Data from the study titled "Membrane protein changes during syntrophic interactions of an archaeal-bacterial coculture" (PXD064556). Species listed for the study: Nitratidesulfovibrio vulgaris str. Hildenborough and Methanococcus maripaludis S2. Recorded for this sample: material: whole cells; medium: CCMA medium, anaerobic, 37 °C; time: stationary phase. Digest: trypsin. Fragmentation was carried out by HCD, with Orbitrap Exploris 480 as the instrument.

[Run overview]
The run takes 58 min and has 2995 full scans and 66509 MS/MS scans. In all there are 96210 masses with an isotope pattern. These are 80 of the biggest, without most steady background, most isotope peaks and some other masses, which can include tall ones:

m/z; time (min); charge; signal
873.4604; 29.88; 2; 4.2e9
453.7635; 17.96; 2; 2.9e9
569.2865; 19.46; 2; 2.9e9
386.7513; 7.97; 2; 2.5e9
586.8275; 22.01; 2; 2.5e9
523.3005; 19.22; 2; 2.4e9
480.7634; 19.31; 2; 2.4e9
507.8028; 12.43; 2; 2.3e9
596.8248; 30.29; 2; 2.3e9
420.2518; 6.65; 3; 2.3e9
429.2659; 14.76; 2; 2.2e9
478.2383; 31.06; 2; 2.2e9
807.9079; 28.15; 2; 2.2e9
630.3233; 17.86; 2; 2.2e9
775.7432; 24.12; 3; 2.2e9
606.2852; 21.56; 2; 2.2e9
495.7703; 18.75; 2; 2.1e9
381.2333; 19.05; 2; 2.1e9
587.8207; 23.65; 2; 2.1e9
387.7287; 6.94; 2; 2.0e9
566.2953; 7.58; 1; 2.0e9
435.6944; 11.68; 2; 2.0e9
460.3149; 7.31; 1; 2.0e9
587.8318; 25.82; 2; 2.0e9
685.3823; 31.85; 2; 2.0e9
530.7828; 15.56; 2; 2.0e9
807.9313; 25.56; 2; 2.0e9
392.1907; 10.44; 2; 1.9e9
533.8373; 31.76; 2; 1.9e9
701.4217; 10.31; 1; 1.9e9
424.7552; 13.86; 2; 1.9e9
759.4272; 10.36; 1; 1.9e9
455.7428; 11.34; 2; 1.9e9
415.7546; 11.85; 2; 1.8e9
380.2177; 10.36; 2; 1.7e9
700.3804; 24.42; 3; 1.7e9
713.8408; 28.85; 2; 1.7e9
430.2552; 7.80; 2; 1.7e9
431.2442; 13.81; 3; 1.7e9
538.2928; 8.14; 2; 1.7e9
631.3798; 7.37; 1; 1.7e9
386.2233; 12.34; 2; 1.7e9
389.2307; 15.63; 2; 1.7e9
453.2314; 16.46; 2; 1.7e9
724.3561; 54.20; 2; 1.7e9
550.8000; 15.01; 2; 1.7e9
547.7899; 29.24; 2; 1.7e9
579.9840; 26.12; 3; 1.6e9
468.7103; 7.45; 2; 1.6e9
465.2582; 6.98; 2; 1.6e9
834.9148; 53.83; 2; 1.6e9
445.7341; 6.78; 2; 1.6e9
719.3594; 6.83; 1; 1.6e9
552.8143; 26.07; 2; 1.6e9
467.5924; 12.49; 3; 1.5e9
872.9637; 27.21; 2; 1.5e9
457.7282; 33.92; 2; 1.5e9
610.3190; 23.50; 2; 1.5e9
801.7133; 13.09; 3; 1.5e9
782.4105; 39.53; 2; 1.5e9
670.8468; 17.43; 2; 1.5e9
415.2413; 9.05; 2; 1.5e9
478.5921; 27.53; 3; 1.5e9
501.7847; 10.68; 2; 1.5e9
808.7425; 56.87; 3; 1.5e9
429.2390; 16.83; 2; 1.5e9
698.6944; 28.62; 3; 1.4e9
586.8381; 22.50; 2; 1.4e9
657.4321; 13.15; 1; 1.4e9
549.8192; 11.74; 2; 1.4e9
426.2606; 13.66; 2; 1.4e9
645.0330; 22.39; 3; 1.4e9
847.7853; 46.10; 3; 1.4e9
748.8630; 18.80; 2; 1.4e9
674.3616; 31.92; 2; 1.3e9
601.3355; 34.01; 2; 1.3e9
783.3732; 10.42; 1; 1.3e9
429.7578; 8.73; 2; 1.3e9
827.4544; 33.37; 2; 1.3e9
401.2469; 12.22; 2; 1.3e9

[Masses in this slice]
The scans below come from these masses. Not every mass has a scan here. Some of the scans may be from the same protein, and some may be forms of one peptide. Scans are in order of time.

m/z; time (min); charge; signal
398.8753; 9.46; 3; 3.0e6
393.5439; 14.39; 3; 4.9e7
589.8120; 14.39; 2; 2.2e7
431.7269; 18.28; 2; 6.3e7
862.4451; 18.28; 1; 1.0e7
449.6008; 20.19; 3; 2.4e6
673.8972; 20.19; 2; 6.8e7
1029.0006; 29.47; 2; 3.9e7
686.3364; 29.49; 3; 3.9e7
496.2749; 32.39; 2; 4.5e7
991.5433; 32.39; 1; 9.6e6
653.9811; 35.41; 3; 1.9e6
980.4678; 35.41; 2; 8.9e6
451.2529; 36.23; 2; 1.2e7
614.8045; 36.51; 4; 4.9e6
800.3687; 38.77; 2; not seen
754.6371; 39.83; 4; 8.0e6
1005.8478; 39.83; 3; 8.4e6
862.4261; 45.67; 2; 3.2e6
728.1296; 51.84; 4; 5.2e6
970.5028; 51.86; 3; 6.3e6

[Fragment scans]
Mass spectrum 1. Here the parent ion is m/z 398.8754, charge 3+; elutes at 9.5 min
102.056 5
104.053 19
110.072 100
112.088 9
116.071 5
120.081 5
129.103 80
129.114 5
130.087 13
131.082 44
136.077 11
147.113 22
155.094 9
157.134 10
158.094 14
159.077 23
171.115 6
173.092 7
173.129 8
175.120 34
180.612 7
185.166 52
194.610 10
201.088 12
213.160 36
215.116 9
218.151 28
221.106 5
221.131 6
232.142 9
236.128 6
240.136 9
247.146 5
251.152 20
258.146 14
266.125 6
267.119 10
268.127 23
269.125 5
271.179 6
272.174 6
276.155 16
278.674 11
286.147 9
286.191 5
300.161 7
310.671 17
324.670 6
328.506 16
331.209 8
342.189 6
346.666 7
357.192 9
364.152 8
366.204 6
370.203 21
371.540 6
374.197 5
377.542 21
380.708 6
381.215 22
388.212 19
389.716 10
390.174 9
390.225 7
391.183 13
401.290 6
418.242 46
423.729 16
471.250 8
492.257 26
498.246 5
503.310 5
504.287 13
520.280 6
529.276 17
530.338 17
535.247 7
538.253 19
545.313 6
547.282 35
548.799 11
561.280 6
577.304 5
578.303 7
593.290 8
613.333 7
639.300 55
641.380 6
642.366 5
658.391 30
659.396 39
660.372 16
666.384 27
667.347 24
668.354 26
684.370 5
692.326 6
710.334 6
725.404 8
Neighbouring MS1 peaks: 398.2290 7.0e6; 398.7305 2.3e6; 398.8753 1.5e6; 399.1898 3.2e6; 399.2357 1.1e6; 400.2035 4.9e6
Likeliest peptide: HLHM(ox)LESVGR, 99%
Protein: Glu/Leu/Phe/Val dehydrogenase family protein (DVU_0964, Q72DG5, Nitratidesulfovibrio vulgaris)
Peak annotations:
* 102.056 = Imm-E
* 104.053 = Imm-M
* 110.072 = Imm-H
* 112.088 = Imm-R-NH3
* 129.114 = Imm-R
* 158.094 = y(1)-NH3
* 175.120 = y(1)
* 194.610 = b(3)++
* 215.116 = y(2)-NH3
* 232.142 = y(2)
* 251.152 = b(2)
* 268.127 = b(4)++
* 324.670 = b(5)++
* 331.209 = y(3)
* 370.203 = b(3)-H2O
* 377.542 = precursor-CH4SO+++
* 388.212 = b(3)
* 390.174 = internal M(ox)LE
* 418.242 = y(4)
* 471.250 = b(4)-CH4SO
* 520.280 = y(9)-H2O++
* 529.276 = y(9)++
* 535.247 = b(4)
* 547.282 = y(5)
* 642.366 = y(6)-H2O
* 660.372 = y(6)

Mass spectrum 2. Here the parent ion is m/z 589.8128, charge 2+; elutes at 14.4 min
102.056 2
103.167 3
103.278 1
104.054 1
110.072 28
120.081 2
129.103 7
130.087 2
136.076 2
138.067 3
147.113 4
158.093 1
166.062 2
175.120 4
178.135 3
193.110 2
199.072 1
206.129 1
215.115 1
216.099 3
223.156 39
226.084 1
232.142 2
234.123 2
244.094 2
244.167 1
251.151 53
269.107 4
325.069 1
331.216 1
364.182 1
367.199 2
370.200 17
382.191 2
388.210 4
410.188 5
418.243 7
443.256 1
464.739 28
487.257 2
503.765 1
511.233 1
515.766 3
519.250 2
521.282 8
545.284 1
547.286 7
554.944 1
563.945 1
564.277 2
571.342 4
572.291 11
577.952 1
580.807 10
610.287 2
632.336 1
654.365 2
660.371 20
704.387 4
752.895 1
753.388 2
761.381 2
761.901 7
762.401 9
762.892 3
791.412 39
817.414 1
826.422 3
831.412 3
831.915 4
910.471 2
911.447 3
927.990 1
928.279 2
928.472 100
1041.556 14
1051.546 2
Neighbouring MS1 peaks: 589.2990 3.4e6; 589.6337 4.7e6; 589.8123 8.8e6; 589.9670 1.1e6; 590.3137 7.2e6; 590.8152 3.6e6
Relative to scan 1, this peptide measures about 15.99 Da lighter. The peaks in common include scan 1's b(2), b(3), y(1), y(2), y(4), y(5) and y(6). Shifted by that mass, divided by the ion's charge: scan 1's b(4) to 519.250, y(9)++ to 521.282.
Likeliest peptide: HLHMLESVGR, 99%
Protein: Glu/Leu/Phe/Val dehydrogenase family protein (DVU_0964, Q72DG5, Nitratidesulfovibrio vulgaris)
Peak annotations:
* 102.056 = Imm-E
* 104.054 = Imm-M
* 110.072 = Imm-H
* 158.093 = y(1)-NH3
* 175.120 = y(1)
* 215.115 = y(2)-NH3
* 223.156 = a(2)
* 232.142 = y(2)
* 251.151 = b(2)
* 269.107 = internal HM
* 370.200 = b(3)-H2O
* 382.191 = internal LHM
* 388.210 = b(3)
* 418.243 = y(4)
* 464.739 = y(8)++
* 511.233 = internal HMLE
* 519.250 = b(4)
* 521.282 = y(9)++
* 547.286 = y(5)
* 580.807 = precursor-H2O++
* 632.336 = b(5)
* 660.371 = y(6)
* 761.381 = b(6)
* 791.412 = y(7)
* 911.447 = y(8)-NH3
* 928.472 = y(8)
* 1041.556 = y(9)

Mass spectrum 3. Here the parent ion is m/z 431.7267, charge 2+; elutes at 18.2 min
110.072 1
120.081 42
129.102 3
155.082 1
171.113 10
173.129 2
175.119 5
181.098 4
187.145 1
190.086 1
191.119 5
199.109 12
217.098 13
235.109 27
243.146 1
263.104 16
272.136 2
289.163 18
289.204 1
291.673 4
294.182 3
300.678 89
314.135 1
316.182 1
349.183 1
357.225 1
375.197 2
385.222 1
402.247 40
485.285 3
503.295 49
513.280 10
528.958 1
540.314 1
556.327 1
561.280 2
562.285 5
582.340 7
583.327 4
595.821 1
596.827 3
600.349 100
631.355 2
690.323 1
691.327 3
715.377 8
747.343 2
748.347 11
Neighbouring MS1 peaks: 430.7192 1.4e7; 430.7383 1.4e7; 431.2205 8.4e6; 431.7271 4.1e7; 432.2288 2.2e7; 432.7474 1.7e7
Likeliest peptide: FDPTLGGR, 99%
Protein: Glu/Leu/Phe/Val dehydrogenase family protein (DVU_0964, Q72DG5, Nitratidesulfovibrio vulgaris)
Peak annotations:
* 120.081 = Imm-F
* 175.119 = y(1)
* 181.098 = internal PT-H2O
* 199.109 = internal PT
* 235.109 = a(2)
* 243.146 = y(5)-H2O++
* 263.104 = b(2)
* 272.136 = y(3)-NH3
* 289.163 = y(3)
* 291.673 = y(6)-H2O++
* 300.678 = y(6)++
* 314.135 = internal DPT
* 349.183 = y(7)-H2O++
* 385.222 = y(4)-NH3
* 402.247 = y(4)
* 485.285 = y(5)-H2O
* 503.295 = y(5)
* 582.340 = y(6)-H2O
* 583.327 = y(6)-NH3
* 600.349 = y(6)
* 715.377 = y(7)
Another precursor seems to contribute: LGEWAER/2 at m/z 430.72, with b(2) 171.113, y(3) 375.197, y(4) 561.280, y(5) 690.323, y(6) 747.343

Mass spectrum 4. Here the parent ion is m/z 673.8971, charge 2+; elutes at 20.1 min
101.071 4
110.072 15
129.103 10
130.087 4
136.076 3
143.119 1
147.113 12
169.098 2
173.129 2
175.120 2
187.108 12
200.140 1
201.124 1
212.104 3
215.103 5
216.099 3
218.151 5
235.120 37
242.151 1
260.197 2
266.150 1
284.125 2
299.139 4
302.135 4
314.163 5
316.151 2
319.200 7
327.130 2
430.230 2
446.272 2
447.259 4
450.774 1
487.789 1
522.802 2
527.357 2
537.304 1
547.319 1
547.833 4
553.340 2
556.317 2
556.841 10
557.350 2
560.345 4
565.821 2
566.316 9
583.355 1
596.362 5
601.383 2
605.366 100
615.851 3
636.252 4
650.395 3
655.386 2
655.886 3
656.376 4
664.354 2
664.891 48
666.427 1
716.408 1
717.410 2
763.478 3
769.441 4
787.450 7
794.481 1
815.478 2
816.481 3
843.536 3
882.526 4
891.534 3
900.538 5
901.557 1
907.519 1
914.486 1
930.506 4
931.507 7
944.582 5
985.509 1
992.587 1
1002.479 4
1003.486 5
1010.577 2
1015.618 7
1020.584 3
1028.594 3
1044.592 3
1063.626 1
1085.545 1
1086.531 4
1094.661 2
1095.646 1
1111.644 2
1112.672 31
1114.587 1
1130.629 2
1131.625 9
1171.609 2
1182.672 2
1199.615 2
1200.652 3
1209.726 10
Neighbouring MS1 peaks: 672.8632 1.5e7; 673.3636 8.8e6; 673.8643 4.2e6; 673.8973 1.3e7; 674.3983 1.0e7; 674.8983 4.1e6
Likeliest peptide: HPPATGLLLQTAK, 99%
Protein: Glu/Leu/Phe/Val dehydrogenase family protein (DVU_0964, Q72DG5, Nitratidesulfovibrio vulgaris)
Peak annotations:
* 101.071 = Imm-Q
* 110.072 = Imm-H
* 129.103 = y(1)-H2O
* 130.087 = y(1)-NH3
* 147.113 = y(1)
* 169.098 = internal PA
* 200.140 = y(2)-H2O
* 201.124 = y(2)-NH3
* 218.151 = y(2)
* 235.120 = b(2)
* 242.151 = internal LQ
* 266.150 = internal PPA
* 314.163 = b(3)-H2O
* 319.200 = y(3)
* 430.230 = y(4)-NH3
* 447.259 = y(4)
* 450.774 = b(9)++
* 537.304 = internal PPATGL
* 547.833 = y(11)-H2O++
* 553.340 = internal PATGLL
* 556.317 = b(11)-H2O++
* 556.841 = y(11)++
* 560.345 = y(5)
* 596.362 = y(12)-H2O++
* 605.366 = y(12)++
* 664.891 = precursor-H2O++
* 769.441 = b(8)-H2O
* 787.450 = b(8)
* 843.536 = y(8)
* 882.526 = b(9)-H2O
* 900.538 = b(9)
* 944.582 = y(9)
* 1010.577 = b(10)-H2O
* 1015.618 = y(10)
* 1028.594 = b(10)
* 1094.661 = y(11)-H2O
* 1095.646 = y(11)-NH3
* 1112.672 = y(11)
* 1182.672 = b(12)-H2O
* 1209.726 = y(12)

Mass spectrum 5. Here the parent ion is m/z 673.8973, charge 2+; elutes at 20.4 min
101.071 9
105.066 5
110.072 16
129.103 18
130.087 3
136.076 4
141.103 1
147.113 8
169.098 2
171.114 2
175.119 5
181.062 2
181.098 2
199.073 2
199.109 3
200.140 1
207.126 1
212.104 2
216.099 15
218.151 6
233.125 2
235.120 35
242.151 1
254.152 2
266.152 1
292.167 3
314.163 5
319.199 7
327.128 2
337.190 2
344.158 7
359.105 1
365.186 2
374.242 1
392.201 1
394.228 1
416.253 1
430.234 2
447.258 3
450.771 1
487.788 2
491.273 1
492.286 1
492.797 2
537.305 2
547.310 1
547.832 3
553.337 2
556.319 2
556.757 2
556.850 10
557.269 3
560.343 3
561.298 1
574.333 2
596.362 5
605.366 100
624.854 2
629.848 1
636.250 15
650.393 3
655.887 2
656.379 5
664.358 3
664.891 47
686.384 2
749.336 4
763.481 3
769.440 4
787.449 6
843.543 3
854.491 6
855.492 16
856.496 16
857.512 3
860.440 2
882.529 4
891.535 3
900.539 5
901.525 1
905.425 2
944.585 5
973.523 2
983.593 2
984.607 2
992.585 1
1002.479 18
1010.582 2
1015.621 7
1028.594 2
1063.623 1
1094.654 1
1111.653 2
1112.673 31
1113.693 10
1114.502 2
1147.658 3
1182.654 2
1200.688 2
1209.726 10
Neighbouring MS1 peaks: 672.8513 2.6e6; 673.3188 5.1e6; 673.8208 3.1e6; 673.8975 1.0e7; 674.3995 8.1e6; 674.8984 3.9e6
Same precursor as scan 4 and at about the same time. The peaks in common include scan 4's y(3), y(4), y(5), y(9), y(10), y(11), y(12) and y(12)++.
Likeliest peptide: HPPATGLLLQTAK, 99%
Protein: Glu/Leu/Phe/Val dehydrogenase family protein (DVU_0964, Q72DG5, Nitratidesulfovibrio vulgaris)
Peak annotations:
* 101.071 = Imm-Q
* 110.072 = Imm-H
* 129.103 = y(1)-H2O
* 130.087 = y(1)-NH3
* 141.103 = internal PA-CO
* 147.113 = y(1)
* 169.098 = internal PA
* 171.114 = internal GL
* 200.140 = y(2)-H2O
* 207.126 = a(2)
* 218.151 = y(2)
* 235.120 = b(2)
* 242.151 = internal LQ
* 266.152 = internal PPA
* 314.163 = b(3)-H2O
* 319.199 = y(3)
* 394.228 = b(8)++
* 430.234 = y(4)-NH3
* 447.258 = y(4)
* 450.771 = b(9)++
* 537.305 = internal PPATGL
* 547.832 = y(11)-H2O++
* 553.337 = internal PATGLL
* 556.319 = b(11)-H2O++
* 560.343 = y(5)
* 596.362 = y(12)-H2O++
* 605.366 = y(12)++
* 664.891 = precursor-H2O++
* 769.440 = b(8)-H2O
* 787.449 = b(8)
* 882.529 = b(9)-H2O
* 900.539 = b(9)
* 944.585 = y(9)
* 1010.582 = b(10)-H2O
* 1015.621 = y(10)
* 1028.594 = b(10)
* 1094.654 = y(11)-H2O
* 1112.673 = y(11)
* 1200.688 = b(12)
* 1209.726 = y(12)

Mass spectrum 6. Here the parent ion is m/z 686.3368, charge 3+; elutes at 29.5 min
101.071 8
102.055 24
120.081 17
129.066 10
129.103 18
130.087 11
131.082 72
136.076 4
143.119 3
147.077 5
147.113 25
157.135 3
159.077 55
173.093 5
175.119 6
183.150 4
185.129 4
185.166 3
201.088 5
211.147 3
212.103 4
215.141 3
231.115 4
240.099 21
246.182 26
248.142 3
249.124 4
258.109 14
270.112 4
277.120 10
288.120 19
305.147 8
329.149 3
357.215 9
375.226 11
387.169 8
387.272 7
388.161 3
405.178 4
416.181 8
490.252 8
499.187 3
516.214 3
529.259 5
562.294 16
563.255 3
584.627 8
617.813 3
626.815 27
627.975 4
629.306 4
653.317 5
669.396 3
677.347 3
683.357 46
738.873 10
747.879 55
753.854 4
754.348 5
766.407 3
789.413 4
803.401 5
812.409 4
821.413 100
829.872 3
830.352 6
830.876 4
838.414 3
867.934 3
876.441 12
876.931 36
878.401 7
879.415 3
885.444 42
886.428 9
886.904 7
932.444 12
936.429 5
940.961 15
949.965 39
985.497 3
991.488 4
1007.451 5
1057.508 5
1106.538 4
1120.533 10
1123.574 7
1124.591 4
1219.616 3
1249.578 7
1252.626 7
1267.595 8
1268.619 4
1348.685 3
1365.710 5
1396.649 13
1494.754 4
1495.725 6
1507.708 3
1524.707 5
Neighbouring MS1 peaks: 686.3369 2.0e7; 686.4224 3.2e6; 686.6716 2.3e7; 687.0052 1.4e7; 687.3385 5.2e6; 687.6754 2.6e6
Likeliest peptide: SAEQFELESNRLYDEVK, 99%
Protein: Glu/Leu/Phe/Val dehydrogenase family protein (DVU_0964, Q72DG5, Nitratidesulfovibrio vulgaris)
Peak annotations:
* 101.071 = Imm-Q
* 102.055 = Imm-E
* 120.081 = Imm-F
* 129.103 = y(1)-H2O
* 130.087 = y(1)-NH3
* 131.082 = a(2)
* 136.076 = Imm-Y
* 147.113 = y(1)
* 159.077 = b(2)
* 173.093 = internal AE-CO
* 201.088 = internal AE
* 240.099 = internal EQ-H2O
* 246.182 = y(2)
* 249.124 = internal FE-CO
* 258.109 = internal EQ
* 270.112 = b(3)-H2O
* 277.120 = internal FE
* 288.120 = b(3)
* 329.149 = internal AEQ
* 357.215 = y(3)-H2O
* 375.226 = y(3)
* 387.169 = internal EQF-H2O
* 405.178 = internal EQF
* 416.181 = b(4)
* 490.252 = y(4)
* 562.294 = y(9)++
* 617.813 = y(10)-H2O++
* 626.815 = y(10)++
* 653.317 = y(5)
* 683.357 = y(11)++
* 738.873 = y(12)-H2O++
* 747.879 = y(12)++
* 766.407 = y(6)
* 812.409 = y(13)-H2O++
* 821.413 = y(13)++
* 876.441 = y(14)-H2O++
* 876.931 = y(14)-NH3++
* 885.444 = y(14)++
* 940.961 = y(15)-H2O++
* 949.965 = y(15)++
* 1123.574 = y(9)
* 1252.626 = y(10)
* 1348.685 = y(11)-NH3
* 1365.710 = y(11)
* 1494.754 = y(12)

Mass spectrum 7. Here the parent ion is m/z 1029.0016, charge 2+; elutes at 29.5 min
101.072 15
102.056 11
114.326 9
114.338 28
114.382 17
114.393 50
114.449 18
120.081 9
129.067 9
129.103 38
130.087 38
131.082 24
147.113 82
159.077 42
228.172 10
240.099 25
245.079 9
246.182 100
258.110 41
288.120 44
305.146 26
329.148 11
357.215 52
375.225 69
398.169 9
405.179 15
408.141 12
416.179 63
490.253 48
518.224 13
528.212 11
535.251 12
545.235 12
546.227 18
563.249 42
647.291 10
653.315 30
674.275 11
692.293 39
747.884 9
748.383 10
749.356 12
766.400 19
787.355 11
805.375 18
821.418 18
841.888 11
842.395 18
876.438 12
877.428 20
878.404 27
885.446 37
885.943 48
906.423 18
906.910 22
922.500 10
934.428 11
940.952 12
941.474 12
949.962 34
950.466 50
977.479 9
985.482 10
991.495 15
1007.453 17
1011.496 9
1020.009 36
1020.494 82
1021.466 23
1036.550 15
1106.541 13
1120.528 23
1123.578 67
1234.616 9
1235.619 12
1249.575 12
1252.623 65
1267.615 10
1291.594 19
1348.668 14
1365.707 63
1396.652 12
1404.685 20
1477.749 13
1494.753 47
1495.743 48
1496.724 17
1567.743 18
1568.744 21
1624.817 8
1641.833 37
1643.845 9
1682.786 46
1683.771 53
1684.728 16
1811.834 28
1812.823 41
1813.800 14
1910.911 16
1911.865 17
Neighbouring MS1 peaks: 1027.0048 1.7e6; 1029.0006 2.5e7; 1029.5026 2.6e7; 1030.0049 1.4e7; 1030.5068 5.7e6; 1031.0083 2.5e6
The same neutral mass as scan 6, at another charge and at about the same time. Shared peaks include that scan's y(9), y(10), y(11), y(12), y(12)++, y(13)++, y(14)++ and y(15)++.
Likeliest peptide: SAEQFELESNRLYDEVK, 99%
Protein: Glu/Leu/Phe/Val dehydrogenase family protein (DVU_0964, Q72DG5, Nitratidesulfovibrio vulgaris)
Peak annotations:
* 101.072 = Imm-Q
* 102.056 = Imm-E
* 120.081 = Imm-F
* 129.103 = y(1)-H2O
* 130.087 = y(1)-NH3
* 131.082 = a(2)
* 147.113 = y(1)
* 159.077 = b(2)
* 228.172 = y(2)-H2O
* 240.099 = internal EQ-H2O
* 245.079 = internal DE
* 246.182 = y(2)
* 258.110 = internal EQ
* 288.120 = b(3)
* 329.148 = internal AEQ
* 357.215 = y(3)-H2O
* 375.225 = y(3)
* 398.169 = b(4)-H2O
* 405.179 = internal EQF
* 408.141 = internal YDE
* 416.179 = b(4)
* 490.253 = y(4)
* 535.251 = a(5)
* 545.235 = b(5)-H2O
* 546.227 = b(5)-NH3
* 563.249 = b(5)
* 653.315 = y(5)
* 674.275 = b(6)-H2O
* 692.293 = b(6)
* 747.884 = y(12)++
* 748.383 = y(6)-H2O
* 766.400 = y(6)
* 787.355 = b(7)-H2O
* 805.375 = b(7)
* 821.418 = y(13)++
* 841.888 = b(14)++
* 842.395 = b(14)++ M+1
* 876.438 = y(14)-H2O++
* 885.446 = y(14)++
* 885.943 = y(14)++ M+1
* 906.423 = b(15)++
* 922.500 = y(7)
* 934.428 = b(8)
* 940.952 = y(15)-H2O++
* 949.962 = y(15)++
* 950.466 = y(15)++ M+1
* 985.482 = y(16)++
* 1020.009 = precursor-H2O++
* 1020.494 = precursor-NH3++
* 1021.466 = b(9)
* 1036.550 = y(8)
* 1106.541 = y(9)-NH3
* 1123.578 = y(9)
* 1234.616 = y(10)-H2O
* 1235.619 = y(10)-H2O M+1
* 1252.623 = y(10)
* 1291.594 = b(11)
* 1348.668 = y(11)-NH3
* 1365.707 = y(11)
* 1404.685 = b(12)
* 1494.753 = y(12)
* 1567.743 = b(13)
* 1568.744 = b(13) M+1
* 1641.833 = y(13)
* 1682.786 = b(14)
* 1811.834 = b(15)
* 1812.823 = b(15) M+1
* 1910.911 = b(16)

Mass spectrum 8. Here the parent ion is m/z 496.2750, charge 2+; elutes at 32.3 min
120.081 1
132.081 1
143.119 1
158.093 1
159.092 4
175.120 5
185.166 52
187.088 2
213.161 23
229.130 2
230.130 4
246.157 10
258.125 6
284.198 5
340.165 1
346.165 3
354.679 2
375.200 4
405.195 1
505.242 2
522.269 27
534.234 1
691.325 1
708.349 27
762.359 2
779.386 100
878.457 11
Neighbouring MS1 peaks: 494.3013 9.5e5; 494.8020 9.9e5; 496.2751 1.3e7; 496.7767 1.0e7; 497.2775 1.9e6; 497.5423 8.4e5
Likeliest peptide: LVAWFEAR, 99%
Protein: Glu/Leu/Phe/Val dehydrogenase family protein (DVU_0964, Q72DG5, Nitratidesulfovibrio vulgaris)
Peak annotations:
* 120.081 = Imm-F
* 158.093 = y(1)-NH3
* 159.092 = Imm-W
* 175.120 = y(1)
* 185.166 = a(2)
* 213.161 = b(2)
* 229.130 = y(2)-NH3
* 230.130 = internal AW-CO
* 246.157 = y(2)
* 258.125 = internal AW
* 284.198 = b(3)
* 346.165 = y(5)-NH3++
* 354.679 = y(5)++
* 375.200 = y(3)
* 405.195 = internal AWF
* 505.242 = y(4)-NH3
* 522.269 = y(4)
* 534.234 = internal AWFE
* 691.325 = y(5)-NH3
* 708.349 = y(5)
* 762.359 = y(6)-NH3
* 779.386 = y(6)
* 878.457 = y(7)

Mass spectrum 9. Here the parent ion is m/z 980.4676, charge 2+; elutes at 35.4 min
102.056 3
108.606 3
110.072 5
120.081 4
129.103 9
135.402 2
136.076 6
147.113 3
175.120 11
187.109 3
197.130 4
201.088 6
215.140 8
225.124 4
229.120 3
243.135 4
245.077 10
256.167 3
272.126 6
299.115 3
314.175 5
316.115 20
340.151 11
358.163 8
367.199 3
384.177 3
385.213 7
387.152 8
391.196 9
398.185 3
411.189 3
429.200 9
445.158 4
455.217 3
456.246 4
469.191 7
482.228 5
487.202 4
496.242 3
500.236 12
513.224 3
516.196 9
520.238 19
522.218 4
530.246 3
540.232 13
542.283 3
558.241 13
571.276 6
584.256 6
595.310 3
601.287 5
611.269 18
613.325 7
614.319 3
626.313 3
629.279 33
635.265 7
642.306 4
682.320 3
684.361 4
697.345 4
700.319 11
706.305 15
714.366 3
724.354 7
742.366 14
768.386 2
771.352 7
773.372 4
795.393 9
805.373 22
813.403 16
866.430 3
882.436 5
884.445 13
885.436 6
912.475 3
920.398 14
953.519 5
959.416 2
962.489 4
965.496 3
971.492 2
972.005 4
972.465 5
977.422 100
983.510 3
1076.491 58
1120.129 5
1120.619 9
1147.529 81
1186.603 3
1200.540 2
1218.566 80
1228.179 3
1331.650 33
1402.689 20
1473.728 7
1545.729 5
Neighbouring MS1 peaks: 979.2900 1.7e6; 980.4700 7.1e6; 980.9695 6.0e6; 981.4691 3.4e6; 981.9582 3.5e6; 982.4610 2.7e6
Likeliest peptide: ELDEAALAAVGDVADESER, 99%
Protein: Glu/Leu/Phe/Val dehydrogenase family protein (DVU_0964, Q72DG5, Nitratidesulfovibrio vulgaris)
Peak annotations:
* 102.056 = a(1)
* 175.120 = y(1)
* 201.088 = internal EA
* 215.140 = a(2)
* 225.124 = b(2)-H2O
* 229.120 = internal LD
* 243.135 = b(2)
* 245.077 = internal DE
* 256.167 = internal AAL
* 272.126 = internal EAA
* 316.115 = internal DEA
* 340.151 = b(3)-H2O
* 358.163 = b(3)
* 385.213 = internal EAAL
* 387.152 = internal DEAA
* 391.196 = y(3)
* 429.200 = internal LDEA
* 469.191 = b(4)-H2O
* 487.202 = b(4)
* 520.238 = y(4)
* 530.246 = a(5)
* 540.232 = b(5)-H2O
* 558.241 = b(5)
* 601.287 = a(6)
* 611.269 = b(6)-H2O
* 629.279 = b(6)
* 635.265 = y(5)
* 706.305 = y(6)
* 714.366 = a(7)
* 724.354 = b(7)-H2O
* 742.366 = b(7)
* 795.393 = b(8)-H2O
* 805.373 = y(7)
* 813.403 = b(8)
* 866.430 = b(9)-H2O
* 884.445 = b(9)
* 920.398 = y(8)
* 959.416 = y(9)-H2O
* 965.496 = b(10)-H2O
* 977.422 = y(9)
* 983.510 = b(10)
* 1076.491 = y(10)
* 1147.529 = y(11)
* 1218.566 = y(12)
* 1331.650 = y(13)
* 1402.689 = y(14)
* 1473.728 = y(15)

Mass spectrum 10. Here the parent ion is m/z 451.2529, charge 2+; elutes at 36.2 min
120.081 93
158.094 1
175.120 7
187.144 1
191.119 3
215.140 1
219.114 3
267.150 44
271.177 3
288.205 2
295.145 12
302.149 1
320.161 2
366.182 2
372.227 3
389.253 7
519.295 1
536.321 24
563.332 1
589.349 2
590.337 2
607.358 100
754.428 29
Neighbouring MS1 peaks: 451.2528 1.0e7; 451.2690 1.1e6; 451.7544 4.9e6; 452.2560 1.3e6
Likeliest peptide: FFAFTLR, 99%
Protein: Glu/Leu/Phe/Val dehydrogenase family protein (DVU_0964, Q72DG5, Nitratidesulfovibrio vulgaris)
Peak annotations:
* 120.081 = Imm-F
* 158.094 = y(1)-NH3
* 175.120 = y(1)
* 187.144 = internal TL-CO
* 191.119 = internal FA-CO
* 215.140 = internal TL
* 219.114 = internal FA
* 267.150 = a(2)
* 271.177 = y(2)-NH3
* 288.205 = y(2)
* 295.145 = b(2)
* 302.149 = internal AFT-H2O
* 320.161 = internal AFT
* 366.182 = b(3)
* 372.227 = y(3)-NH3
* 389.253 = y(3)
* 519.295 = y(4)-NH3
* 536.321 = y(4)
* 589.349 = y(5)-H2O
* 590.337 = y(5)-NH3
* 607.358 = y(5)
* 754.428 = y(6)

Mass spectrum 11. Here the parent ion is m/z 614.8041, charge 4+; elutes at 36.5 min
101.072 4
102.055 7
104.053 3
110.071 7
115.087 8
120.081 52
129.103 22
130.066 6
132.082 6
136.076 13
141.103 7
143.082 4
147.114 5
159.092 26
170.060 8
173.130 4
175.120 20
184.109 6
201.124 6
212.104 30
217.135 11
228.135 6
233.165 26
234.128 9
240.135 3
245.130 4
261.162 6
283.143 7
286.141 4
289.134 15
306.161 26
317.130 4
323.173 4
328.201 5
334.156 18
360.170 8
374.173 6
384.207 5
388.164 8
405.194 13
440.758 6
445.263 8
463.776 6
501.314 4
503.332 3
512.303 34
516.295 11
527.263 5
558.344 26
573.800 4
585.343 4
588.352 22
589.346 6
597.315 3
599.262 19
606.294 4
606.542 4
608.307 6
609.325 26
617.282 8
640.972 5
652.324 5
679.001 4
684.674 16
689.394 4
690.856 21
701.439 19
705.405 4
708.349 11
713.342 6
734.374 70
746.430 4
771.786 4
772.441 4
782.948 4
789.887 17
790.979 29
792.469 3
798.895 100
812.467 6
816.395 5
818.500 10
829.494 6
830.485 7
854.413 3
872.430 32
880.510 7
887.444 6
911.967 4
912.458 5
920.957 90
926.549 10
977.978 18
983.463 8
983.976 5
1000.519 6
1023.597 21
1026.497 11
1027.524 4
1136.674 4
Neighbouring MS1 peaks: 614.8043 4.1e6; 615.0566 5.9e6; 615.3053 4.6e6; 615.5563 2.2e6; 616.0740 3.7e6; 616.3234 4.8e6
Likeliest peptide: WFAPNPFESYADREGWSLKR, 99%
Protein: Glu/Leu/Phe/Val dehydrogenase family protein (DVU_0964, Q72DG5, Nitratidesulfovibrio vulgaris)
Peak annotations:
* 102.055 = Imm-E
* 120.081 = Imm-F
* 136.076 = Imm-Y
* 159.092 = Imm-W
* 173.130 = internal SL-CO
* 175.120 = y(1)
* 184.109 = internal PN-CO
* 201.124 = internal SL
* 212.104 = internal PN
* 217.135 = internal PF-CO
* 245.130 = internal PF
* 283.143 = internal APN
* 306.161 = a(2)
* 334.156 = b(2)
* 374.173 = internal PFE
* 405.194 = b(3)
* 503.332 = y(4)
* 516.295 = y(8)++
* 599.262 = b(5)-NH3
* 609.325 = y(10)++
* 652.324 = y(16)+++
* 684.674 = y(17)+++
* 690.856 = y(11)++
* 708.349 = y(18)+++
* 713.342 = b(6)
* 734.374 = y(12)++
* 746.430 = y(6)
* 789.887 = y(13)-H2O++
* 798.895 = y(13)++
* 872.430 = y(14)++
* 920.957 = y(15)++
* 977.978 = y(16)++
* 1026.497 = y(17)++

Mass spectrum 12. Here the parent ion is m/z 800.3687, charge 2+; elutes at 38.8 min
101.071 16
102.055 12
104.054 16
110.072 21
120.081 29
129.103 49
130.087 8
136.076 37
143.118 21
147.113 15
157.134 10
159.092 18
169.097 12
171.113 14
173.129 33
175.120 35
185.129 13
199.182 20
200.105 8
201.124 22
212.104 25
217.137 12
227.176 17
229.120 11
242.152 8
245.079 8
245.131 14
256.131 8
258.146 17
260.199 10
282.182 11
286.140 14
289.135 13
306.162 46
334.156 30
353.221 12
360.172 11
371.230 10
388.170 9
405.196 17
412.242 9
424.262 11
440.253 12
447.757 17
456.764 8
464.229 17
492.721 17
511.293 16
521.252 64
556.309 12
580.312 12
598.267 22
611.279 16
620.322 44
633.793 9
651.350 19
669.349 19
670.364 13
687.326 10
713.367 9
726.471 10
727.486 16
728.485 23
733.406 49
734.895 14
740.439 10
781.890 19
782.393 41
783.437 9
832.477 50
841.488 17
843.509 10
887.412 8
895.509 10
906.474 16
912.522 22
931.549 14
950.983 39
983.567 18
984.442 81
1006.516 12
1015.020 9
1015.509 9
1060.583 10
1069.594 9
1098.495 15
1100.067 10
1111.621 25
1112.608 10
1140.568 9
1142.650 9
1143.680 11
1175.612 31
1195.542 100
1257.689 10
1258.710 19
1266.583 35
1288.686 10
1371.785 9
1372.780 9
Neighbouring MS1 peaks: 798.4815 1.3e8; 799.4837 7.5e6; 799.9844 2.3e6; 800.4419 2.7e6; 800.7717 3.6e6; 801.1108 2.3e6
Relative to scan 11, the neutral mass is about 856.46 Da lighter. The peaks in common include that scan's b(2), b(3) and y(1). Shifted by that mass, divided by the ion's charge: that scan's y(15)++ to 492.721 (y(8)++ here), y(17)++ to 598.267 (y(10)++ here).
Likeliest peptide: WFAPNPFESYADR, 99%
Protein: Glu/Leu/Phe/Val dehydrogenase family protein (DVU_0964, Q72DG5, Nitratidesulfovibrio vulgaris)
Peak annotations:
* 102.055 = Imm-E
* 120.081 = Imm-F
* 136.076 = Imm-Y
* 159.092 = Imm-W
* 175.120 = y(1)
* 306.162 = a(2)
* 334.156 = b(2)
* 405.196 = b(3)
* 492.721 = y(8)++
* 598.267 = y(10)++
* 611.279 = y(5)
* 633.793 = y(11)++
* 984.442 = y(8)
* 1098.495 = y(9)
* 1195.542 = y(10)
* 1266.583 = y(11)
Another precursor seems to contribute: KALADAGLTAAQIDEVVLVGGMTR/3 at m/z 800.44, with y(4) 464.229, y(5) 521.252, y(6) 620.322, y(7) 733.406, y(8) 832.477, b(10) 912.522, y(9) 931.549, y(10) 1060.583, b(12) 1111.621, y(11) 1175.612

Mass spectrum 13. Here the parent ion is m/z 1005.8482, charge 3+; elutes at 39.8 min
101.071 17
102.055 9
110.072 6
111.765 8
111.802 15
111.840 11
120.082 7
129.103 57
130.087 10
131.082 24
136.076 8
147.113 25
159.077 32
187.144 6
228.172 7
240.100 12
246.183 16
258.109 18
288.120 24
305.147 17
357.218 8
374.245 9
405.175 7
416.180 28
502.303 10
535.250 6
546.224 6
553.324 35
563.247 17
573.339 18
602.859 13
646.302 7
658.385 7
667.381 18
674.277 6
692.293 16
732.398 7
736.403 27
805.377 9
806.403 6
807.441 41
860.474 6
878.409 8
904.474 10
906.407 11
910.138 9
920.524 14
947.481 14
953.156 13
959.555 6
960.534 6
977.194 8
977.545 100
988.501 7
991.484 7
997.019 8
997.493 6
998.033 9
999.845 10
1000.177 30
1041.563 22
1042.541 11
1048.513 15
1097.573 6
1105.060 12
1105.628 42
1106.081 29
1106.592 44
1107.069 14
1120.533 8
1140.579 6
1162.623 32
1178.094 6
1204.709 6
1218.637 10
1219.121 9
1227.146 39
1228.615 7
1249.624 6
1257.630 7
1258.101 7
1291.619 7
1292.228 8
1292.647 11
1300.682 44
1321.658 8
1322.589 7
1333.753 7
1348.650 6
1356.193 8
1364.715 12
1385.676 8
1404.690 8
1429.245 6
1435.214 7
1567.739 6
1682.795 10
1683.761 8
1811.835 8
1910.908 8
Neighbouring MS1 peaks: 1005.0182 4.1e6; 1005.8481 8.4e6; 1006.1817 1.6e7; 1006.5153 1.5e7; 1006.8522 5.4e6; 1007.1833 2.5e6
Against scan 7, the neutral mass is about 958.53 Da heavier. The peaks in common include scan 7's b(12), b(13), b(14), b(15), b(15)++, b(16), y(1) and y(2). Shifted by that mass, divided by the ion's charge: scan 7's y(3) to 1333.753 (y(12) here), y(12)++ to 1227.146 (y(21)++ here), y(13)++ to 1300.682 (y(22)++ here), y(14)++ to 1364.715 (y(23)++ here), y(15)++ to 1429.245 (y(24)++ here).
Likeliest peptide: SAEQFELESNRLYDEVKGLAYAQQVK, 99%
Protein: Glu/Leu/Phe/Val dehydrogenase family protein (DVU_0964, Q72DG5, Nitratidesulfovibrio vulgaris)
Peak annotations:
* 101.071 = Imm-Q
* 102.055 = Imm-E
* 120.082 = Imm-F
* 129.103 = y(1)-H2O
* 130.087 = y(1)-NH3
* 131.082 = a(2)
* 136.076 = Imm-Y
* 147.113 = y(1)
* 159.077 = b(2)
* 228.172 = y(2)-H2O
* 240.100 = internal EQ-H2O
* 246.183 = y(2)
* 258.109 = internal EQ
* 288.120 = b(3)
* 357.218 = y(3)-NH3
* 374.245 = y(3)
* 416.180 = b(4)
* 502.303 = y(4)
* 535.250 = a(5)
* 546.224 = b(5)-NH3
* 553.324 = y(10)++
* 563.247 = b(5)
* 573.339 = y(5)
* 602.859 = y(11)++
* 646.302 = b(11)++
* 658.385 = y(12)-H2O++
* 667.381 = y(12)++
* 674.277 = b(6)-H2O
* 692.293 = b(6)
* 736.403 = y(6)
* 805.377 = b(7)
* 807.441 = y(7)
* 906.407 = b(15)++
* 910.138 = y(23)+++
* 920.524 = y(8)
* 953.156 = y(24)+++
* 960.534 = y(9)-NH3
* 977.545 = y(9)
* 998.033 = y(17)++
* 999.845 = precursor-H2O+++
* 1000.177 = precursor-NH3+++
* 1041.563 = y(18)++
* 1048.513 = b(18)++
* 1097.573 = y(19)-NH3++
* 1105.060 = b(19)++
* 1105.628 = y(10)
* 1106.081 = y(19)++
* 1106.592 = y(19)++ M+1
* 1140.579 = b(20)++
* 1162.623 = y(20)++
* 1204.709 = y(11)
* 1218.637 = y(21)-NH3++
* 1227.146 = y(21)++
* 1257.630 = b(22)++
* 1291.619 = b(11)
* 1300.682 = y(22)++
* 1321.658 = b(23)++
* 1333.753 = y(12)
* 1356.193 = y(23)-NH3++
* 1364.715 = y(23)++
* 1385.676 = b(24)++
* 1404.690 = b(12)
* 1429.245 = y(24)++
* 1435.214 = b(25)++
* 1567.739 = b(13)
* 1682.795 = b(14)
* 1811.835 = b(15)
* 1910.908 = b(16)

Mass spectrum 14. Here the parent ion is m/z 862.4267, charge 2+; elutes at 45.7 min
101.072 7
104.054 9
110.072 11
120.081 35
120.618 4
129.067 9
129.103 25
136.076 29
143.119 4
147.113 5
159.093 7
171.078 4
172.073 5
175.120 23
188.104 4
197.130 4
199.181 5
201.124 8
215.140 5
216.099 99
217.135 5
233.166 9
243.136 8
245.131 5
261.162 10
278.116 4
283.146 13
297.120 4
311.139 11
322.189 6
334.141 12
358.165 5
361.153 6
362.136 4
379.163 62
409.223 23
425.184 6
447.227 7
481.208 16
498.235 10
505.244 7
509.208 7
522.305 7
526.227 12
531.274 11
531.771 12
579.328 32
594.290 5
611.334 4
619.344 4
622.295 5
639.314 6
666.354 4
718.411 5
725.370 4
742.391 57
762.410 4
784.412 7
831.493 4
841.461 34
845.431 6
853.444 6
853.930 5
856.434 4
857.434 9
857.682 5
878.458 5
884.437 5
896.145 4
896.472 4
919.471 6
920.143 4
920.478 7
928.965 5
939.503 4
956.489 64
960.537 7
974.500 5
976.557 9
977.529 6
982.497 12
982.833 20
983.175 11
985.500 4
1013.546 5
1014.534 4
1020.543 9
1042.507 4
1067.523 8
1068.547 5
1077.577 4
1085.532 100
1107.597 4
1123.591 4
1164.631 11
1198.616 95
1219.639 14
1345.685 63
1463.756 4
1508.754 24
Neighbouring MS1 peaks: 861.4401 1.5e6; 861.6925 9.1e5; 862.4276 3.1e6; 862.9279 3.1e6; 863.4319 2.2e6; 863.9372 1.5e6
Likeliest peptide: TNYFLEDVYGLSFR, 99%
Protein: Glu/Leu/Phe/Val dehydrogenase family protein (DVU_0964, Q72DG5, Nitratidesulfovibrio vulgaris)
Peak annotations:
* 120.081 = Imm-F
* 136.076 = Imm-Y
* 175.120 = y(1)
* 188.104 = a(2)
* 201.124 = internal LS
* 215.140 = internal LE-CO
* 216.099 = b(2)
* 233.166 = internal FL-CO
* 243.136 = internal LE
* 261.162 = internal FL
* 278.116 = internal NY
* 283.146 = internal YF-CO
* 311.139 = internal YF
* 322.189 = y(2)
* 358.165 = internal LED
* 361.153 = b(3)-H2O
* 362.136 = b(3)-NH3
* 379.163 = b(3)
* 409.223 = y(3)
* 425.184 = internal NYF
* 498.235 = a(4)
* 509.208 = b(4)-NH3
* 522.305 = y(4)
* 526.227 = b(4)
* 579.328 = y(5)
* 622.295 = b(5)-NH3
* 639.314 = b(5)
* 725.370 = y(6)-NH3
* 742.391 = y(6)
* 841.461 = y(7)
* 956.489 = y(8)
* 1067.523 = y(9)-H2O
* 1085.532 = y(9)
* 1198.616 = y(10)
* 1345.685 = y(11)
* 1508.754 = y(12)

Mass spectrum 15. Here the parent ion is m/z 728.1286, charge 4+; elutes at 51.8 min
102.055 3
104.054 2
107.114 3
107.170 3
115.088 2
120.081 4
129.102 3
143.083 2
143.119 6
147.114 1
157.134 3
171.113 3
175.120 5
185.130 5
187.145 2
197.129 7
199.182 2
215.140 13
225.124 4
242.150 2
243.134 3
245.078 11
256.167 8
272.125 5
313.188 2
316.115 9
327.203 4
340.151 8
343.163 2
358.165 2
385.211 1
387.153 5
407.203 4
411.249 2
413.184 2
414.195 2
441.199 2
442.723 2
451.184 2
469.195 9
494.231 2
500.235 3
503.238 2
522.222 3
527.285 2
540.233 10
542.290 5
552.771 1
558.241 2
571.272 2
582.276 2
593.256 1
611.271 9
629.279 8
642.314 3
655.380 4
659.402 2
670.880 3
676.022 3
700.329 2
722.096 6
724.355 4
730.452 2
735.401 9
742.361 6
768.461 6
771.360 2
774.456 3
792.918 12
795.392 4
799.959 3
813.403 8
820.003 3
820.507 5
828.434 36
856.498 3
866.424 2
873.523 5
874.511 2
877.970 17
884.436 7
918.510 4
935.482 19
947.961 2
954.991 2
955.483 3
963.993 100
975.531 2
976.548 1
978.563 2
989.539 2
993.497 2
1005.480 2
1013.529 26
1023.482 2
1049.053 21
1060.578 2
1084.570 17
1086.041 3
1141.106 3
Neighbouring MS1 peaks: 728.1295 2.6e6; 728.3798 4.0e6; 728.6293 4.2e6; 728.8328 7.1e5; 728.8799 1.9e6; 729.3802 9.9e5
Against scan 9, the neutral mass is about 949.56 Da heavier. Recurring here: scan 9's b(2), b(3), b(5), b(6), b(7), b(8), b(9) and y(1).
Likeliest peptide: ELDEAALAAVGDVADESERTVLLMVHR, 99%
Protein: Glu/Leu/Phe/Val dehydrogenase family protein (DVU_0964, Q72DG5, Nitratidesulfovibrio vulgaris)
Peak annotations:
* 102.055 = a(1)
* 104.054 = Imm-M
* 115.088 = internal AA-CO
* 143.083 = internal AA
* 143.119 = internal AV-CO
* 157.134 = internal AL-CO
* 171.113 = internal AV
* 175.120 = y(1)
* 185.130 = internal AL
* 215.140 = a(2)
* 225.124 = b(2)-H2O
* 242.150 = internal AAV
* 243.134 = b(2)
* 245.078 = internal DE
* 256.167 = internal AAL
* 272.125 = internal EAA
* 316.115 = internal DEA
* 327.203 = internal AALA
* 340.151 = b(3)-H2O
* 343.163 = internal AVGD
* 358.165 = b(3)
* 385.211 = internal EAAL
* 387.153 = internal DEAA
* 411.249 = y(3)
* 469.195 = b(4)-H2O
* 540.233 = b(5)-H2O
* 542.290 = y(4)
* 558.241 = b(5)
* 611.271 = b(6)-H2O
* 629.279 = b(6)
* 655.380 = y(5)
* 670.880 = y(11)++
* 676.022 = y(18)+++
* 724.355 = b(7)-H2O
* 735.401 = y(12)++
* 742.361 = b(7)
* 768.461 = y(6)
* 792.918 = y(13)++
* 795.392 = b(8)-H2O
* 813.403 = b(8)
* 828.434 = y(14)++
* 866.424 = b(9)-H2O
* 877.970 = y(15)++
* 884.436 = b(9)
* 935.482 = y(16)++
* 954.991 = y(17)-H2O++
* 955.483 = y(17)-NH3++
* 963.993 = y(17)++
* 1013.529 = y(18)++
* 1049.053 = y(19)++
* 1084.570 = y(20)++
* 1141.106 = y(21)++

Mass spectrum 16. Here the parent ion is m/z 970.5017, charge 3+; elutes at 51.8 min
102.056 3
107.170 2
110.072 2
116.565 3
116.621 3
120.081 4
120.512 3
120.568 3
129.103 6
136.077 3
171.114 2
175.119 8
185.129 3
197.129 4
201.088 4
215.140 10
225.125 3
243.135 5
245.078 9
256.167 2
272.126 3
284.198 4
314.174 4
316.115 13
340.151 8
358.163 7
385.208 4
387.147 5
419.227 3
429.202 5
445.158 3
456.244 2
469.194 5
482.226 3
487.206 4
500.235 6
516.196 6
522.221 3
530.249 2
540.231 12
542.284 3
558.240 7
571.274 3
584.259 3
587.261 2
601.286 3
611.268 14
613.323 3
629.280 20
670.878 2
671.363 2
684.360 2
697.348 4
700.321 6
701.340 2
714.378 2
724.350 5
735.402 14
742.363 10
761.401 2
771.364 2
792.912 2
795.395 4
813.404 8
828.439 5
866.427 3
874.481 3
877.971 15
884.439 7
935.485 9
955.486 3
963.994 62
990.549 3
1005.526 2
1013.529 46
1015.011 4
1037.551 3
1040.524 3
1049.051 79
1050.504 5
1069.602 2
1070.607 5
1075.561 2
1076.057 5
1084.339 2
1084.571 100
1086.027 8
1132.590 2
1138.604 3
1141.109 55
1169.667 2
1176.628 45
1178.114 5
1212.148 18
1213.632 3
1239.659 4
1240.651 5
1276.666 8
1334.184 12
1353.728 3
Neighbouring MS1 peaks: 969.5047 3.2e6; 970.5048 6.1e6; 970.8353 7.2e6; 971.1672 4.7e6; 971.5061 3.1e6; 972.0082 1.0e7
The same neutral mass as scan 15, in a different charge state and at about the same time. Recurring here: scan 15's y(14)++, y(15)++, y(16)++, y(17)++, y(18)++, y(19)++, y(20)++ and y(21)++.
Likeliest peptide: ELDEAALAAVGDVADESERTVLLMVHR, 99%
Protein: Glu/Leu/Phe/Val dehydrogenase family protein (DVU_0964, Q72DG5, Nitratidesulfovibrio vulgaris)
Peak annotations:
* 102.056 = a(1)
* 110.072 = Imm-H
* 171.114 = internal AV
* 175.119 = y(1)
* 185.129 = internal AL
* 201.088 = internal EA
* 215.140 = a(2)
* 225.125 = b(2)-H2O
* 243.135 = b(2)
* 245.078 = internal DE
* 256.167 = internal AAL
* 272.126 = internal EAA
* 316.115 = internal DEA
* 340.151 = b(3)-H2O
* 358.163 = b(3)
* 385.208 = internal EAAL
* 429.202 = internal LDEA
* 469.194 = b(4)-H2O
* 487.206 = b(4)
* 530.249 = a(5)
* 540.231 = b(5)-H2O
* 542.284 = y(4)
* 558.240 = b(5)
* 601.286 = a(6)
* 611.268 = b(6)-H2O
* 629.280 = b(6)
* 670.878 = y(11)++
* 724.350 = b(7)-H2O
* 735.402 = y(12)++
* 742.363 = b(7)
* 792.912 = y(13)++
* 795.395 = b(8)-H2O
* 813.404 = b(8)
* 828.439 = y(14)++
* 866.427 = b(9)-H2O
* 877.971 = y(15)++
* 884.439 = b(9)
* 935.485 = y(16)++
* 955.486 = y(17)-NH3++
* 963.994 = y(17)++
* 1013.529 = y(18)++
* 1040.524 = b(11)
* 1049.051 = y(19)++
* 1075.561 = y(20)-H2O++
* 1076.057 = y(20)-NH3++
* 1084.571 = y(20)++
* 1132.590 = y(21)-NH3++
* 1141.109 = y(21)++
* 1176.628 = y(22)++
* 1212.148 = y(23)++
* 1276.666 = y(24)++
* 1334.184 = y(25)++

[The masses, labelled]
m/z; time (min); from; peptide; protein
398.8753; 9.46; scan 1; HLHM(ox)LESVGR; Glu/Leu/Phe/Val dehydrogenase family protein (Q72DG5)
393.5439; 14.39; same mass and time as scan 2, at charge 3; HLHMLESVGR; Glu/Leu/Phe/Val dehydrogenase family protein (Q72DG5)
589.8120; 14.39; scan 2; HLHMLESVGR; Glu/Leu/Phe/Val dehydrogenase family protein (Q72DG5)
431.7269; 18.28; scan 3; FDPTLGGR; Glu/Leu/Phe/Val dehydrogenase family protein (Q72DG5)
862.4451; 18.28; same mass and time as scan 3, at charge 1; FDPTLGGR; Glu/Leu/Phe/Val dehydrogenase family protein (Q72DG5)
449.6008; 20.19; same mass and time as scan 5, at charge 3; HPPATGLLLQTAK; Glu/Leu/Phe/Val dehydrogenase family protein (Q72DG5)
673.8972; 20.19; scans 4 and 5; HPPATGLLLQTAK; Glu/Leu/Phe/Val dehydrogenase family protein (Q72DG5)
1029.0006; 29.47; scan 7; SAEQFELESNRLYDEVK; Glu/Leu/Phe/Val dehydrogenase family protein (Q72DG5)
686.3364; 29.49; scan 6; SAEQFELESNRLYDEVK; Glu/Leu/Phe/Val dehydrogenase family protein (Q72DG5)
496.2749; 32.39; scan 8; LVAWFEAR; Glu/Leu/Phe/Val dehydrogenase family protein (Q72DG5)
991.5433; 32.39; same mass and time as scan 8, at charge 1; LVAWFEAR; Glu/Leu/Phe/Val dehydrogenase family protein (Q72DG5)
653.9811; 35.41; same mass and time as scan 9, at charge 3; ELDEAALAAVGDVADESER; Glu/Leu/Phe/Val dehydrogenase family protein (Q72DG5)
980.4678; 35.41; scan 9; ELDEAALAAVGDVADESER; Glu/Leu/Phe/Val dehydrogenase family protein (Q72DG5)
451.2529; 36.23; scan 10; FFAFTLR; Glu/Leu/Phe/Val dehydrogenase family protein (Q72DG5)
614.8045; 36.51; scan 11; WFAPNPFESYADREGWSLKR; Glu/Leu/Phe/Val dehydrogenase family protein (Q72DG5)
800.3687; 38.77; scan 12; WFAPNPFESYADR; Glu/Leu/Phe/Val dehydrogenase family protein (Q72DG5)
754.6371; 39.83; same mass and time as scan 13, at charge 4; SAEQFELESNRLYDEVKGLAYAQQVK; Glu/Leu/Phe/Val dehydrogenase family protein (Q72DG5)
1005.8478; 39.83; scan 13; SAEQFELESNRLYDEVKGLAYAQQVK; Glu/Leu/Phe/Val dehydrogenase family protein (Q72DG5)
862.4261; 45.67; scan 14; TNYFLEDVYGLSFR; Glu/Leu/Phe/Val dehydrogenase family protein (Q72DG5)
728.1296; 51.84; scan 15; ELDEAALAAVGDVADESERTVLLMVHR; Glu/Leu/Phe/Val dehydrogenase family protein (Q72DG5)
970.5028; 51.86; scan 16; ELDEAALAAVGDVADESERTVLLMVHR; Glu/Leu/Phe/Val dehydrogenase family protein (Q72DG5)

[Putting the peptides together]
- Scans 1, 2, 3, 4, 5, 6, 7, 8, 9, 10, 11, 12, 13, 14, 15 and 16: 12 peptides of Glu/Leu/Phe/Val dehydrogenase family protein (DVU_0964, Q72DG5, Nitratidesulfovibrio vulgaris). These scans cover residues 191-200, 225-237, 295-314, 356-371, 377-424 and 475-500 of its 997 residues.